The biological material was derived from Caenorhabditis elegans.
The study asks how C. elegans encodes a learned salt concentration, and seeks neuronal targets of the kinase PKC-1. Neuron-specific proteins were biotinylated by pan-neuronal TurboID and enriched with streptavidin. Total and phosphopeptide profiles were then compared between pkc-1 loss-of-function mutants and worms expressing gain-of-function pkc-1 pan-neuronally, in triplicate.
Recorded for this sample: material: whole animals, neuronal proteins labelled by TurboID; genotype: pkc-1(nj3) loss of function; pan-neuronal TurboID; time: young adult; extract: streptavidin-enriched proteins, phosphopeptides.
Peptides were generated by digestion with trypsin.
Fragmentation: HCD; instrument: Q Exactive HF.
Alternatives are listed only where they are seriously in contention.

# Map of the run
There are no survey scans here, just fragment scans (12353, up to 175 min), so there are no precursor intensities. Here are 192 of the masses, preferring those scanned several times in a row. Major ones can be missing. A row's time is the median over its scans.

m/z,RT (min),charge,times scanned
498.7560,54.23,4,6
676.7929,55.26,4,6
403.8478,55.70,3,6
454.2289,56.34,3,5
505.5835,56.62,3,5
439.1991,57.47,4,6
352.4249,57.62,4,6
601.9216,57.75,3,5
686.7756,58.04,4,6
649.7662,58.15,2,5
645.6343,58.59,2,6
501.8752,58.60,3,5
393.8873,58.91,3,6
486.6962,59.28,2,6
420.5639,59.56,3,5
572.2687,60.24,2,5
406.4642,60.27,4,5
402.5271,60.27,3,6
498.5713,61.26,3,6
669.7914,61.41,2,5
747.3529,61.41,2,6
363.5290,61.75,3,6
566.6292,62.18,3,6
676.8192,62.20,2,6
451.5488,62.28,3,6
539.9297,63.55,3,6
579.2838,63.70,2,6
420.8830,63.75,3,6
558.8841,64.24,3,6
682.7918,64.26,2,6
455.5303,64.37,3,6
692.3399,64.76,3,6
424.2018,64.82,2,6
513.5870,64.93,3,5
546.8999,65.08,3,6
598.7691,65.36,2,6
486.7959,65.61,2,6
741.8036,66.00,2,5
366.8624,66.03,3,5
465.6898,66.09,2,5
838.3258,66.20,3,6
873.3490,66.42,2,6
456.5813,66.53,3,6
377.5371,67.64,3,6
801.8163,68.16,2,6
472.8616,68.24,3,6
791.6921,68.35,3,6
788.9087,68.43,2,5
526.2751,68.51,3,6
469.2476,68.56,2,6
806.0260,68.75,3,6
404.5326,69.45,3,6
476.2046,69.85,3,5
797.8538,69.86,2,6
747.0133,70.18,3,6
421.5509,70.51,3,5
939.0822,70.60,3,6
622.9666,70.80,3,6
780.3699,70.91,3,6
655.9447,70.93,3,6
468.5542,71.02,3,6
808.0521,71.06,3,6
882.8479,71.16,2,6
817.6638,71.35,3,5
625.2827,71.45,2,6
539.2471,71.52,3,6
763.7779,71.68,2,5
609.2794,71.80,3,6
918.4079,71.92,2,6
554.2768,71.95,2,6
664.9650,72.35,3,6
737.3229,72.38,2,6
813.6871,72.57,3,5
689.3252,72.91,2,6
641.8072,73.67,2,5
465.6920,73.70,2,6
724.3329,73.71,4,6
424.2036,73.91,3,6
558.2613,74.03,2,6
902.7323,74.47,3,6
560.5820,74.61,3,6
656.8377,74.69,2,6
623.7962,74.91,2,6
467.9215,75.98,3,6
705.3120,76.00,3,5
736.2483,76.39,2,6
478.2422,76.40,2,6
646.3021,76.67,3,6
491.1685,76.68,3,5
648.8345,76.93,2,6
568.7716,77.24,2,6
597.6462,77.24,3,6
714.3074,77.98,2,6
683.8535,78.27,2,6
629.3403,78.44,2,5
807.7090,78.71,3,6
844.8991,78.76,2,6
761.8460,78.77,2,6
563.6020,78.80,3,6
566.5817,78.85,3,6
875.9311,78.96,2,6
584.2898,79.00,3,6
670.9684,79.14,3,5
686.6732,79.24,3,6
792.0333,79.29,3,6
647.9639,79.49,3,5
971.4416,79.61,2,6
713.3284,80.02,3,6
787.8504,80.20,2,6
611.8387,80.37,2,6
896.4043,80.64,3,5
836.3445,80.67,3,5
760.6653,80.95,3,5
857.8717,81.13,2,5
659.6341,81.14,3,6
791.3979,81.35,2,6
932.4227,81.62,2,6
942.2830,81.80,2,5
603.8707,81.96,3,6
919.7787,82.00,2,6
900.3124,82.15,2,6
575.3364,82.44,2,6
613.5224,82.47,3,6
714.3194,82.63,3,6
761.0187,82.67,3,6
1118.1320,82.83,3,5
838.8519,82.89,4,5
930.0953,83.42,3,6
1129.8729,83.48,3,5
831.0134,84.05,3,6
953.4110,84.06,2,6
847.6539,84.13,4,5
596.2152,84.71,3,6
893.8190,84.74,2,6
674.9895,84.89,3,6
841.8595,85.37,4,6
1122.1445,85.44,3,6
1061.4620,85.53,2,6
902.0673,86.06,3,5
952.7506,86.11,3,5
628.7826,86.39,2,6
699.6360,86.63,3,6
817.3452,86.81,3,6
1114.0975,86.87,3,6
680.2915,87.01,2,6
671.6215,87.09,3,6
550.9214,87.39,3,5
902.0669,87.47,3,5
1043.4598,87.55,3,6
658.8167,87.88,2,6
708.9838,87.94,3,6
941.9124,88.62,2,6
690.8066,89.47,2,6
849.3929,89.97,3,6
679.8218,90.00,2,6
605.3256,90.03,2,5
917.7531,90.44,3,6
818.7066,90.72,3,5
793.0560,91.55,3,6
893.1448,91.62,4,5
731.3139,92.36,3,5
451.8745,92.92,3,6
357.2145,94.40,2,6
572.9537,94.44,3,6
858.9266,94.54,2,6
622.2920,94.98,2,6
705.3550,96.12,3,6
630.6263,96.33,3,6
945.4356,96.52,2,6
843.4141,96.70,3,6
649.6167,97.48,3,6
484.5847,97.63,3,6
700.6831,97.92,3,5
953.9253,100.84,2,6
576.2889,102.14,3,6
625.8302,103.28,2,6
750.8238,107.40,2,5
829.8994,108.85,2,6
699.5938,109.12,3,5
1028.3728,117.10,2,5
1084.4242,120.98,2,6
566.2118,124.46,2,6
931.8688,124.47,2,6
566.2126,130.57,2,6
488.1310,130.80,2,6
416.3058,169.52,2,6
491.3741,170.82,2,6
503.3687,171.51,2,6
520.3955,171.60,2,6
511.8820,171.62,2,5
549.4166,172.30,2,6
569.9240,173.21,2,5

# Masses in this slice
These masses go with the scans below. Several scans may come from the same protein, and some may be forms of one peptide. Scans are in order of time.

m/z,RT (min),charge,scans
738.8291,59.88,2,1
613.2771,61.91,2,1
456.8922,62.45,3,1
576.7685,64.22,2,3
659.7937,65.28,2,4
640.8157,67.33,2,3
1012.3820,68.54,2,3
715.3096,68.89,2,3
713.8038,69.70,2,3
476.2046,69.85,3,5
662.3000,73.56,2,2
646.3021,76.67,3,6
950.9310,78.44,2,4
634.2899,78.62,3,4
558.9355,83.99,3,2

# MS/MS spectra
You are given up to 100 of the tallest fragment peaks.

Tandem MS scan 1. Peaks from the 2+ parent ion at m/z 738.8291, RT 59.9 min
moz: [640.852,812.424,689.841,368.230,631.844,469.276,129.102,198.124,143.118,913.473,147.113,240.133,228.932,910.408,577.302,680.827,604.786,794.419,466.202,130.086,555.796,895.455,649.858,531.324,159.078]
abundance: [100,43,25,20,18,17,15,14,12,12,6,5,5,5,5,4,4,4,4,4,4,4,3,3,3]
Peak annotations:
129.102,y_1-H2O
130.086,y_1-NH3
143.118,a_2
147.113,y_1
240.133,b_3-H3PO4
368.230,b_4-H3PO4
466.202,b_4
469.276,b_5-H3PO4
531.324,y_4
604.786,y_10-H3PO4 2+
689.841,prec-H3PO4 2+
812.424,y_7-H3PO4
910.408,y_7
913.473,y_8-H3PO4
Top hit: GIS(ph)KTPS(ph)DRVEK 98%

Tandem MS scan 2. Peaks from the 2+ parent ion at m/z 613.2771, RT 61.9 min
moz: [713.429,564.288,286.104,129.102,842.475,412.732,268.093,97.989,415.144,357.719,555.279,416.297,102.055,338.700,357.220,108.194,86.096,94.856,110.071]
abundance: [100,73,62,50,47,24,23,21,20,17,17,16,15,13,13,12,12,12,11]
Peak annotations:
86.096,imm(L/I)
102.055,imm(E)
129.102,y_1-H2O
286.104,b_3-H3PO4
357.220,y_6 2+
412.732,y_7-H2O 2+
415.144,b_4-H3PO4
416.297,y_3
564.288,prec-H3PO4 2+
713.429,y_6
842.475,y_7
Top hit: S(ph)SEEPAELRK 55%; else SS(ph)EEPAELRK 35%

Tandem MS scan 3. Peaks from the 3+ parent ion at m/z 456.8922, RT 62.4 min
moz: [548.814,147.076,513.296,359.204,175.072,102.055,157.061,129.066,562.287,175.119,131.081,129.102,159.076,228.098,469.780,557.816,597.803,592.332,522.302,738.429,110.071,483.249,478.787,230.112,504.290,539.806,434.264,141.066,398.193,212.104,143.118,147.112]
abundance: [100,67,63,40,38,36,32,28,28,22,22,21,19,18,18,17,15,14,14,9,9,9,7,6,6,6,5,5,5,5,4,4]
Peak annotations: none made
Top hit: not identified

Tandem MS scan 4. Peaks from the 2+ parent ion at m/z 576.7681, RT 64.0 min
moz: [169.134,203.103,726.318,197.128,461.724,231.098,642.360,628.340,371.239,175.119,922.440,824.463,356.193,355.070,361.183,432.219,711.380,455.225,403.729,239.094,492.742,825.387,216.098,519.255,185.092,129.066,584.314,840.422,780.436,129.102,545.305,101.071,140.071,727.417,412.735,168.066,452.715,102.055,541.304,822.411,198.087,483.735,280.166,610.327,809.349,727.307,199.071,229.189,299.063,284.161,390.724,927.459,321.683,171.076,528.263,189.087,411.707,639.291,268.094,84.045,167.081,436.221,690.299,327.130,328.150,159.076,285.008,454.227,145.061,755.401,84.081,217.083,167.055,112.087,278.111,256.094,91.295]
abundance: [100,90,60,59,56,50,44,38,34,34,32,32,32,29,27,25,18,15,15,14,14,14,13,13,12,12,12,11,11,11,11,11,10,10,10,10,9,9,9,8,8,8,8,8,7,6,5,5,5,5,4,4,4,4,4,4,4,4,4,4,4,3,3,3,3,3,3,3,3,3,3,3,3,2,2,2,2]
Peak annotations:
84.045,imm(E-H2O)
102.055,imm(E)
112.087,imm(R-NH3)
169.134,int(PV-CO)
171.076,int(ST-H2O)
175.119,y_1
189.087,int(ST)
197.128,int(PV)
203.103,a_2
231.098,b_2
284.161,int(PVS)
328.150,b_3
371.239,y_3
412.735,y_8-H3PO4 2+
452.715,y_8-H2O 2+
461.724,y_8 2+
541.304,y_5-H3PO4
628.340,y_6-H3PO4
639.291,y_5
726.318,y_6
727.417,y_7-H3PO4
824.463,y_8-H3PO4
825.387,y_7
922.440,y_8
Top hit: TEPVSTS(ph)PVR 80%; else TEPVST(ph)SPVR 15%

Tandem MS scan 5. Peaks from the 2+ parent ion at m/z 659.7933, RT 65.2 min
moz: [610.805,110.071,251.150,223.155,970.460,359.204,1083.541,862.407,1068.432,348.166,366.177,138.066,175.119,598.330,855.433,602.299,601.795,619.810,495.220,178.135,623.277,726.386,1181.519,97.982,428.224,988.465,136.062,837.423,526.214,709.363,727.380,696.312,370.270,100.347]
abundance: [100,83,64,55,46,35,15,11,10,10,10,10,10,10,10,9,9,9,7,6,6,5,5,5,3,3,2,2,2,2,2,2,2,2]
Peak annotations:
110.071,imm(H)
175.119,y_1
223.155,a_2
251.150,b_2
348.166,b_3-H2O
359.204,y_3
366.177,b_3
428.224,y_4-H3PO4
495.220,b_4
598.330,y_6-H3PO4
610.805,prec-H3PO4 2+
623.277,b_5
696.312,y_6
726.386,y_7-H3PO4
855.433,y_8-H3PO4
862.407,b_8-H3PO4
970.460,y_9-H3PO4
1068.432,y_9
1083.541,y_10-H3PO4
1181.519,y_10
Top hit: HLDEQGLS(ph)PSR 99%

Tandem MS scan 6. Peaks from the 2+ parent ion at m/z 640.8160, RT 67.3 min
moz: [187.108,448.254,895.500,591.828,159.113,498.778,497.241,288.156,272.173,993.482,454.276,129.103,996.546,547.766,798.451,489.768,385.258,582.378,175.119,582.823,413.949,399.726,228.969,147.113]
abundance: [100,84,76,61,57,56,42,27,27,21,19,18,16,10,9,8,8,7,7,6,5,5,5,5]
Peak annotations:
159.113,a_2
175.119,y_1
187.108,b_2
272.173,y_2
288.156,b_3
385.258,y_3
399.726,y_7-H3PO4 2+
448.254,y_8-H3PO4 2+
454.276,y_4-H3PO4
497.241,y_8 2+
498.778,y_9-H3PO4 2+
547.766,y_9 2+
582.378,y_5-H3PO4
591.828,prec-H3PO4 2+
798.451,y_7-H3PO4
895.500,y_8-H3PO4
993.482,y_8
996.546,y_9-H3PO4
Top hit: SVTPSEKS(ph)LPR 95%

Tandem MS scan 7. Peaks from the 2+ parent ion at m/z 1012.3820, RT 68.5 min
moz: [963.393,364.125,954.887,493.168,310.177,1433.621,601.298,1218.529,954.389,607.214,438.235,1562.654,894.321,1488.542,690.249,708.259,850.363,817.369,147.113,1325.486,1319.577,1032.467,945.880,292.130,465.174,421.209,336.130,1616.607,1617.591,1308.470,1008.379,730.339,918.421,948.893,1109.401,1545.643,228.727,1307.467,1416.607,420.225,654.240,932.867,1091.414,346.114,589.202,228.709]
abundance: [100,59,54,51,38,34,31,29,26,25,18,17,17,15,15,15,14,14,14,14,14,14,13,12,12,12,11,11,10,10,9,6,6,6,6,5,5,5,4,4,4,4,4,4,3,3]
Peak annotations:
147.113,y_1
292.130,int(YQ)
310.177,y_2
364.125,b_3-H3PO4
420.225,y_3-H2O
421.209,y_3-NH3
438.235,y_3
493.168,b_4-H3PO4
601.298,y_4
607.214,b_5-H3PO4
708.259,b_6-H3PO4
730.339,y_5
817.369,y_6
850.363,y_14 2+
894.321,b_8-H3PO4
918.421,y_7
963.393,prec-H3PO4 2+
1032.467,y_8
1218.529,y_10
1319.577,y_11
1325.486,b_12-H3PO4
1433.621,y_12
1488.542,b_13-H3PO4
1545.643,y_13-NH3
1562.654,y_13
1616.607,b_14-H3PO4
Top hit: (ac)-S(ph)DHENTGENTSEYQYK 99%

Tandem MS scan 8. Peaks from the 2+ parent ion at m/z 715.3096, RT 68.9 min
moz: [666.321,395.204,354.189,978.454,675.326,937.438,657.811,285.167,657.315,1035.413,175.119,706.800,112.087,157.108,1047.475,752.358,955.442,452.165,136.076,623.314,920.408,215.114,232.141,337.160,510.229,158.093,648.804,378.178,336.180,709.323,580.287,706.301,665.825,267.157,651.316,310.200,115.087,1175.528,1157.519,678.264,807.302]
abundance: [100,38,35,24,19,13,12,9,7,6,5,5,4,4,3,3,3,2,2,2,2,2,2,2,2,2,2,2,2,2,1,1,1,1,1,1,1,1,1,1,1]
Peak annotations:
112.087,imm(R-NH3)
136.076,imm(Y)
157.108,y_1-H2O
158.093,y_1-NH3
175.119,y_1
215.114,y_2-NH3
232.141,y_2
267.157,b_2-H2O
285.167,b_2
354.189,b_3-H3PO4
378.178,y_3-NH3
395.204,y_3
452.165,b_3
510.229,y_4
580.287,b_5-H3PO4
623.314,y_5
666.321,prec-H3PO4 2+
678.264,b_5
706.301,prec-H2O 2+
706.800,prec-NH3 2+
709.323,b_6-H3PO4
752.358,y_6
807.302,b_6
937.438,b_8-H3PO4
978.454,y_8
1035.413,b_8
1047.475,y_9-H3PO4
1157.519,b_10-H3PO4
1175.528,y_10-H3PO4
Top hit: RQS(ph)PEELDYGR 99%

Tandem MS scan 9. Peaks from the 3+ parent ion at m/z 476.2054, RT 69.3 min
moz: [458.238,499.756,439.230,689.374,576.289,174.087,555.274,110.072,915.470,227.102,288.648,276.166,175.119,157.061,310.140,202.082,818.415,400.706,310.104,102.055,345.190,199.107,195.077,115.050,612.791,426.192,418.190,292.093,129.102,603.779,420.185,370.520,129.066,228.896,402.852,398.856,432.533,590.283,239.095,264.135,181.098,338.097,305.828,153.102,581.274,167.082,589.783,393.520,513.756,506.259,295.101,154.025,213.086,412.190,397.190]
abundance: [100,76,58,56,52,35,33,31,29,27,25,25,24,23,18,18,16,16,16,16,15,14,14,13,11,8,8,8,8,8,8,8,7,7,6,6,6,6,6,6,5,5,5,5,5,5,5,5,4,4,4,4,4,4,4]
Peak annotations:
102.055,imm(E)
110.072,imm(H)
174.087,a_2
175.119,y_1
199.107,int(PE-CO)
202.082,b_2
227.102,int(PE)
276.166,y_2
288.648,y_4 2+
345.190,y_5 2+
400.706,y_6-H2O 2+
439.230,y_3
458.238,y_7 2+
499.756,y_8-H3PO4 2+
576.289,y_4
689.374,y_5
818.415,y_6
915.470,y_7
Top hit: NSET(ph)PELHYTR 99%

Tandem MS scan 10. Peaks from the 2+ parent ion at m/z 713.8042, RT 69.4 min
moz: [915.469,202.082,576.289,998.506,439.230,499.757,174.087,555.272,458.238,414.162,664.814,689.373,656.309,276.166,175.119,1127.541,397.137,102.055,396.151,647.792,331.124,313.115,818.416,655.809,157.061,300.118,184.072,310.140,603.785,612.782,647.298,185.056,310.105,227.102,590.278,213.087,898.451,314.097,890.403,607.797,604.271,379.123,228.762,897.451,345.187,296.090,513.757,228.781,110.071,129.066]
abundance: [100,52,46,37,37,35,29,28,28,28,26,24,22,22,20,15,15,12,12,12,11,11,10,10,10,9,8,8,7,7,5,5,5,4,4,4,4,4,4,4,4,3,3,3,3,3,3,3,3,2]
Same neutral mass as scan 9, at another charge and at about the same time. The peaks in common include that scan's y_2, y_3, y_4, y_5, y_5 2+, y_6, y_7 and y_7 2+.
Peak annotations:
102.055,imm(E)
110.071,imm(H)
174.087,a_2
175.119,y_1
184.072,b_2-H2O
185.056,b_2-NH3
202.082,b_2
227.102,int(PE)
276.166,y_2
313.115,b_3-H2O
314.097,b_3-NH3
331.124,b_3
345.187,y_5 2+
414.162,b_4-H3PO4
439.230,y_3
458.238,y_7 2+
499.757,y_8-H3PO4 2+
576.289,y_4
607.797,y_10-H3PO4 2+
664.814,prec-H3PO4 2+
689.373,y_5
818.416,y_6
890.403,b_8-H3PO4
897.451,y_7-H2O
915.469,y_7
998.506,y_8-H3PO4
1127.541,y_9-H3PO4
Top hit: NSET(ph)PELHYTR 99%

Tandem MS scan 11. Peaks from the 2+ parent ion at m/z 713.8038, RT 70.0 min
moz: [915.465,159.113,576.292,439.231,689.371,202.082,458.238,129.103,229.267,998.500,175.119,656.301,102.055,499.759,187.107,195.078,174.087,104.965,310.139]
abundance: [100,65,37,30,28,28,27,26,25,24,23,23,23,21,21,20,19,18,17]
Same precursor as scan 10. Recurring here: scan 10's b_2, y_1, y_3, y_4, y_5, y_7 and y_7 2+.
Peak annotations:
102.055,imm(E)
174.087,a_2
175.119,y_1
202.082,b_2
439.231,y_3
458.238,y_7 2+
499.759,y_8-H3PO4 2+
576.292,y_4
689.371,y_5
915.465,y_7
998.500,y_8-H3PO4
Top hit: NSET(ph)PELHYTR 99%

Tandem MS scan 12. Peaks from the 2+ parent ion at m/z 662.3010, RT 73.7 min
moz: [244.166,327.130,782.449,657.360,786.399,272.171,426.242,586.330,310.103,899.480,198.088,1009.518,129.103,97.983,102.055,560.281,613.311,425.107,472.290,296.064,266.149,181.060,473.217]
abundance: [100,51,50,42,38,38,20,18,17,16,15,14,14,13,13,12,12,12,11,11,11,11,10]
Peak annotations:
102.055,a_1
272.171,y_2
426.242,y_8-H2O 2+
472.290,y_4
586.330,y_5
613.311,prec-H3PO4 2+
782.449,y_7
Top hit: ES(ph)SASPVNSLPR 85%

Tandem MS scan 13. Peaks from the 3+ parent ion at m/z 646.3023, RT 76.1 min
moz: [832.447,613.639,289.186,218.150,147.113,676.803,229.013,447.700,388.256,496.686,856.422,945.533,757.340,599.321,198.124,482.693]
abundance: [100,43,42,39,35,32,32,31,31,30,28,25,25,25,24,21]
Peak annotations:
147.113,y_1
198.124,b_2-H3PO4
218.150,y_2
289.186,y_3
388.256,y_4
447.700,b_8-H3PO4 2+
496.686,b_8 2+
599.321,y_11 2+
613.639,prec-H3PO4 3+
676.803,b_12-H3PO4 2+
757.340,b_7-H3PO4
832.447,y_8
945.533,y_9
Top hit: KS(ph)VETDDHLSEEVVAAK 80%; else KSVET(ph)DDHLSEEVVAAK 15%

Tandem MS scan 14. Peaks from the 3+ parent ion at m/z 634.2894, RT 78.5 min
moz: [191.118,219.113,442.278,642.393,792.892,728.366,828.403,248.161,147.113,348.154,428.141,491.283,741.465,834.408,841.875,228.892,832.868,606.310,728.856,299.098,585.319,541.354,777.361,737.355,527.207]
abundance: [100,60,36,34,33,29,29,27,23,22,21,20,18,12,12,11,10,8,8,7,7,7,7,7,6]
Peak annotations:
147.113,y_1
191.118,a_2
219.113,b_2
248.161,y_2
348.154,b_3
491.283,y_5
606.310,y_6
728.366,y_14-H3PO4 2+
737.355,y_7
777.361,y_14 2+
792.892,y_15-H3PO4 2+
828.403,y_16-H3PO4 2+
832.868,y_15-H2O 2+
834.408,y_8
841.875,y_15 2+
Top hit: FAEVERPAS(ph)PMDTAATK 99%

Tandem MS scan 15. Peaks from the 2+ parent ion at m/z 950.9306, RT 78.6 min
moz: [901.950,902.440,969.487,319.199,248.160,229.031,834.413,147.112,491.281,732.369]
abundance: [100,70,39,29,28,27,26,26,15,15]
The same neutral mass as scan 14, in a different charge state and at about the same time. The peaks in common include that scan's y_1, y_2, y_5 and y_8.
Peak annotations:
147.112,y_1
248.160,y_2
319.199,y_3
491.281,y_5
732.369,b_6
834.413,y_8
901.950,prec-H3PO4 2+
969.487,b_9-H3PO4
Top hit: FAEVERPAS(ph)PMDTAATK 90%

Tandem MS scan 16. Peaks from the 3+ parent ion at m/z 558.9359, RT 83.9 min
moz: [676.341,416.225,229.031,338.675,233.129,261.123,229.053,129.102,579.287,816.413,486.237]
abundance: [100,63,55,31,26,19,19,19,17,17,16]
Peak annotations:
129.102,b_2 2+
233.129,int(PY-CO)
261.123,int(PY)
338.675,y_6 2+
416.225,y_4
579.287,y_5
676.341,y_6
Top hit: KKS(ph)FEEGLPYSPGR 90%

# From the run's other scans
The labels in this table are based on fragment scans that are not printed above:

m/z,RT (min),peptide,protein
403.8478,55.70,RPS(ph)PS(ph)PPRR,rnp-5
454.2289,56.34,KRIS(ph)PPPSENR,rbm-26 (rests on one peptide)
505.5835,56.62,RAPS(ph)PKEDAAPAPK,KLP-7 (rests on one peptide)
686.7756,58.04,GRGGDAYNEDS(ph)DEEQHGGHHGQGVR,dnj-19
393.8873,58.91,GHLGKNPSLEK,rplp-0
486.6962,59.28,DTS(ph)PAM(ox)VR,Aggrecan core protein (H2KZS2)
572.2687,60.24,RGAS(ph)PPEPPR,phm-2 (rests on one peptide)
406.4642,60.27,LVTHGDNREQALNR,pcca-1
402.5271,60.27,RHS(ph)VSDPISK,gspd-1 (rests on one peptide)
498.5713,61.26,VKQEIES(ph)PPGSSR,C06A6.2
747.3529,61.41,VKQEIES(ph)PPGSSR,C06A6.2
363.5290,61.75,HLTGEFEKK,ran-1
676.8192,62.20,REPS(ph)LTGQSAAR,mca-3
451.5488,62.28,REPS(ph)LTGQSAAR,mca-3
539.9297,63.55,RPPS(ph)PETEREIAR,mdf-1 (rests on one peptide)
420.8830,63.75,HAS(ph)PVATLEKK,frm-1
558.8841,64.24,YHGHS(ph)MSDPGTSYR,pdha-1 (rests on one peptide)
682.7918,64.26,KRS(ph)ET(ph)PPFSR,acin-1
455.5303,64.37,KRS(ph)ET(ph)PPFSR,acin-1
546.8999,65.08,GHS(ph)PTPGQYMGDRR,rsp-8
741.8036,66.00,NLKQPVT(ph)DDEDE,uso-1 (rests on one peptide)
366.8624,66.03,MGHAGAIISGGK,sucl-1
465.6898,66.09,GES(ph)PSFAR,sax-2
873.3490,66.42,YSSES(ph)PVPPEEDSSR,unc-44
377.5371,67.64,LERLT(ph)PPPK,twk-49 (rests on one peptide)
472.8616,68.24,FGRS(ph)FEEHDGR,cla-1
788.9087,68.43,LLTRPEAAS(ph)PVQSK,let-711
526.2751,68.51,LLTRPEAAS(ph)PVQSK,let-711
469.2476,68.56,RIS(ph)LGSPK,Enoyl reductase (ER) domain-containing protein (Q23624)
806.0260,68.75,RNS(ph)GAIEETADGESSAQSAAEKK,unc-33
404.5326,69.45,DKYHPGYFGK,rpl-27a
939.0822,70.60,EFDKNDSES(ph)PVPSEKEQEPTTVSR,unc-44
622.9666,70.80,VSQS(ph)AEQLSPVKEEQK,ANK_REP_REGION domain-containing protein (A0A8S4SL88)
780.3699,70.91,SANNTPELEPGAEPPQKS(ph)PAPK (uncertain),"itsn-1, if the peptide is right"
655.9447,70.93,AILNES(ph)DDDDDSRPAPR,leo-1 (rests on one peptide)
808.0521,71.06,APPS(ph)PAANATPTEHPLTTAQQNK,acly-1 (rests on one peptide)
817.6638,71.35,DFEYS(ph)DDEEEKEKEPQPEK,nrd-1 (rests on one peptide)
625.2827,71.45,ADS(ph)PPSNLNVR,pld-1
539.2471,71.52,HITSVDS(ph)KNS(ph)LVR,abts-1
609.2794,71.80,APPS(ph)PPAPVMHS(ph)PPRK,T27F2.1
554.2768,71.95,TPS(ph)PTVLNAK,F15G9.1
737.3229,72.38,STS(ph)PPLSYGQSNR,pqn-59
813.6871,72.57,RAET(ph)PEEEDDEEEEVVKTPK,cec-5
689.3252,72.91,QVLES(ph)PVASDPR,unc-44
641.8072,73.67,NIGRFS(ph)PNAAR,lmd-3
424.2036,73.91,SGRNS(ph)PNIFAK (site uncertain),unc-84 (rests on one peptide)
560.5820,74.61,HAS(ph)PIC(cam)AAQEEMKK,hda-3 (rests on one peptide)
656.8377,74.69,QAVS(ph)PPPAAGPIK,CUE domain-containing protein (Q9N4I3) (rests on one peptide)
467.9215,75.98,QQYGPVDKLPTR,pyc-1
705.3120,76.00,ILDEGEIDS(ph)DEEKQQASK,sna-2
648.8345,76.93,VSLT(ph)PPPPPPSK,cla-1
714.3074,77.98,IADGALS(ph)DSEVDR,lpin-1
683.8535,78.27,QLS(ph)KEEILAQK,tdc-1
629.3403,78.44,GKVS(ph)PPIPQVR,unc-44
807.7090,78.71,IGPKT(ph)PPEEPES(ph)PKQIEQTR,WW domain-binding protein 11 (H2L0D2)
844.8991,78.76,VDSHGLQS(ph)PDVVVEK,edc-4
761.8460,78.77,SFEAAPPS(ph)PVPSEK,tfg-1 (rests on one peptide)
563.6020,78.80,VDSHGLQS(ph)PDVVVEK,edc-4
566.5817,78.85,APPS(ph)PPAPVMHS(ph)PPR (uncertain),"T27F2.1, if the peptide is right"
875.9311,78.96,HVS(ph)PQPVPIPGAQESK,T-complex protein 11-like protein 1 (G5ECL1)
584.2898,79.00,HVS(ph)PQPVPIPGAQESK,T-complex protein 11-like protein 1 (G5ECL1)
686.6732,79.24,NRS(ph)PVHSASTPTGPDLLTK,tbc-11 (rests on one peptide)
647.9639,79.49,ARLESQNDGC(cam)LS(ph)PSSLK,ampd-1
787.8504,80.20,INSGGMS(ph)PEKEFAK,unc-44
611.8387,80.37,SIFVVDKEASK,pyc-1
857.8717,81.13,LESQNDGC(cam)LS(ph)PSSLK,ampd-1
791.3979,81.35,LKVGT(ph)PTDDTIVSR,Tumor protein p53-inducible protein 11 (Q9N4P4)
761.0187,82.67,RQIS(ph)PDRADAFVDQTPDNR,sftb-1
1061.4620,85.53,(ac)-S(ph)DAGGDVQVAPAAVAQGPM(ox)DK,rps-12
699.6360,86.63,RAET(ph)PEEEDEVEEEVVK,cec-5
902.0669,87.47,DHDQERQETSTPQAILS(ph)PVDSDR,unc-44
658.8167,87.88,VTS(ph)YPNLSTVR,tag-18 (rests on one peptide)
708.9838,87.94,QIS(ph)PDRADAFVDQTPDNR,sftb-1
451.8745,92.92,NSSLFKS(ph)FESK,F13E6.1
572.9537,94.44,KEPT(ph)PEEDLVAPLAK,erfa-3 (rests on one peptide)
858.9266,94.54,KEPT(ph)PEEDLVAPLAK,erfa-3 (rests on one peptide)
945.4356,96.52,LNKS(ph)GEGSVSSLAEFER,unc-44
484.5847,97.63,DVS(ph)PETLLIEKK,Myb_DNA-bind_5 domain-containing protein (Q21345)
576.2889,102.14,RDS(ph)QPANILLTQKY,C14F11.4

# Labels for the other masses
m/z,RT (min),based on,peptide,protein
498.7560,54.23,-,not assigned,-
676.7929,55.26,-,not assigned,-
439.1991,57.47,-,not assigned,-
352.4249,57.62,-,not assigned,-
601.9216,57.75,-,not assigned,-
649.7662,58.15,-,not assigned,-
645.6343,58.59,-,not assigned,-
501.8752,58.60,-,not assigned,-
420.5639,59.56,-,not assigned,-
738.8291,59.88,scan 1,GIS(ph)KTPS(ph)DRVEK,cnp-2
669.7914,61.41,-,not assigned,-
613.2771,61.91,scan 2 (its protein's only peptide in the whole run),S(ph)SEEPAELRK (site uncertain),dnj-11 (rests on one peptide)
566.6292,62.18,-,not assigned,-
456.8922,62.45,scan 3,not assigned,-
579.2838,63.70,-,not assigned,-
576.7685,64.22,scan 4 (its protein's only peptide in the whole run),TEPVSTS(ph)PVR (site uncertain),C2H2-type domain-containing protein (P90792) (rests on one peptide)
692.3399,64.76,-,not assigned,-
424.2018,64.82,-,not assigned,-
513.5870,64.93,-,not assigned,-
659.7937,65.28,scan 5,HLDEQGLS(ph)PSR,RIIa domain-containing protein (Q20199)
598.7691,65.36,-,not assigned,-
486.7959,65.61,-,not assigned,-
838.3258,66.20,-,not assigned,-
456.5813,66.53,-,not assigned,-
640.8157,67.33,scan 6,SVTPSEKS(ph)LPR,cnp-2
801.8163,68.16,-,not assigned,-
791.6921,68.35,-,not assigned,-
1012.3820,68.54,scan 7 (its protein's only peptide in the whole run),(ac)-S(ph)DHENTGENTSEYQYK,rhi-1 (rests on one peptide)
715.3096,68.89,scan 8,RQS(ph)PEELDYGR,cnp-2
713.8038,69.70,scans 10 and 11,NSET(ph)PELHYTR,cnp-2
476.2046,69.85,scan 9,NSET(ph)PELHYTR,cnp-2
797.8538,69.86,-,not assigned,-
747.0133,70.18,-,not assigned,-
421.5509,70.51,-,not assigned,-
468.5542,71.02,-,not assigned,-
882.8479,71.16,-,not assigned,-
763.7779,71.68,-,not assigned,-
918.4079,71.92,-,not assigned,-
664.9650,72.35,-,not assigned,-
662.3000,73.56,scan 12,ES(ph)SASPVNSLPR,tns-1
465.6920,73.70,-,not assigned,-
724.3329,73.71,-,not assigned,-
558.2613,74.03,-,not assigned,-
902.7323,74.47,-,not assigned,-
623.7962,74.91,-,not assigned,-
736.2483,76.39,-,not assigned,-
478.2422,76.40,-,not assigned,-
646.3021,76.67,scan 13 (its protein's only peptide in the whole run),KS(ph)VETDDHLSEEVVAAK (site uncertain),mrck-1 (rests on one peptide)
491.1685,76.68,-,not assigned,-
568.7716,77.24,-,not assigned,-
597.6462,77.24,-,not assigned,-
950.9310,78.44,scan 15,FAEVERPAS(ph)PMDTAATK,RIIa domain-containing protein (Q20199)
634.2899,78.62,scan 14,FAEVERPAS(ph)PMDTAATK,RIIa domain-containing protein (Q20199)
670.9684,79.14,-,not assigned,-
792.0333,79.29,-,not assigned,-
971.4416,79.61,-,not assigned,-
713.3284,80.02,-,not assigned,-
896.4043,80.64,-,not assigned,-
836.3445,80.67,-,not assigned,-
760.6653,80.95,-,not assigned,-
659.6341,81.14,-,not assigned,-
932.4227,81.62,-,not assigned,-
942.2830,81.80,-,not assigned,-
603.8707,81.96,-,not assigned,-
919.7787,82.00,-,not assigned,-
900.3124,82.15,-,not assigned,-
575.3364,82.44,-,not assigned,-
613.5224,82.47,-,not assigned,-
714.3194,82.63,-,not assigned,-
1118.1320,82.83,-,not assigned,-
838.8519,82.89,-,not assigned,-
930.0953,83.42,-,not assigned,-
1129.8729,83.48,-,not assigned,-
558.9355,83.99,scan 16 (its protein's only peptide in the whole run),KKS(ph)FEEGLPYSPGR,EIF3k (Q9U367) (rests on one peptide)
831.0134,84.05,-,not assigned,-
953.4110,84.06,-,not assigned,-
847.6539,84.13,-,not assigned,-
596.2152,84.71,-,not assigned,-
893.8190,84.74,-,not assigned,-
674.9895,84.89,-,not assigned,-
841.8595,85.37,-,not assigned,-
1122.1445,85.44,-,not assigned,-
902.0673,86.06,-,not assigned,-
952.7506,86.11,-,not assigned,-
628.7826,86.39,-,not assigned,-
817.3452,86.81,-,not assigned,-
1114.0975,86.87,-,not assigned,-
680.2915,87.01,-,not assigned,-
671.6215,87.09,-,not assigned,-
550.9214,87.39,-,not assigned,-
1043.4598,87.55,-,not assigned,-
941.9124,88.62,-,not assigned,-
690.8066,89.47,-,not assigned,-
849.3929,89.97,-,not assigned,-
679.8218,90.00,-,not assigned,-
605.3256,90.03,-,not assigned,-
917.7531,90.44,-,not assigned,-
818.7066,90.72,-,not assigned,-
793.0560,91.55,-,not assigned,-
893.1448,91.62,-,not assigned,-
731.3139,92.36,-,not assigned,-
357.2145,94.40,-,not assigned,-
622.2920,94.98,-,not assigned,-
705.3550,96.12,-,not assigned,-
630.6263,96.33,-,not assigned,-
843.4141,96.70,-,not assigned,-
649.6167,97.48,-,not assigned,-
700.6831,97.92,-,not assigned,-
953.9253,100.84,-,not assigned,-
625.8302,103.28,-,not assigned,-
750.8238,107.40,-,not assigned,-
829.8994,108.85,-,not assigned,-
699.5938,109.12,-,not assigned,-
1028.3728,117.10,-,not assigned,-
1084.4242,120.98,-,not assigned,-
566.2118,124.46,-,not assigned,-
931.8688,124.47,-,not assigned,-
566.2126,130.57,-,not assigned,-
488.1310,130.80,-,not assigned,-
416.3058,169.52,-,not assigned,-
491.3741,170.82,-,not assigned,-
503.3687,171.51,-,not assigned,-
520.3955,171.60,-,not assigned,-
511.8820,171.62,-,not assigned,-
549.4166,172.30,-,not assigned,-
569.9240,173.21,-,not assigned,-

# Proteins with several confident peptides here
- Scans 1, 6, 8, 9, 10 and 11: 4 peptides of Calcineurin-interacting protein 2 (cnp-2, Q9U2D6). These scans cover residues 525-535 and 607-640 of its 732 residues.
- Scans 5, 14 and 15: 2 peptides of RIIa domain-containing protein (CELE_F39H12.3, Q20199). These scans cover residues 71-87 and 187-197 of its 210 residues.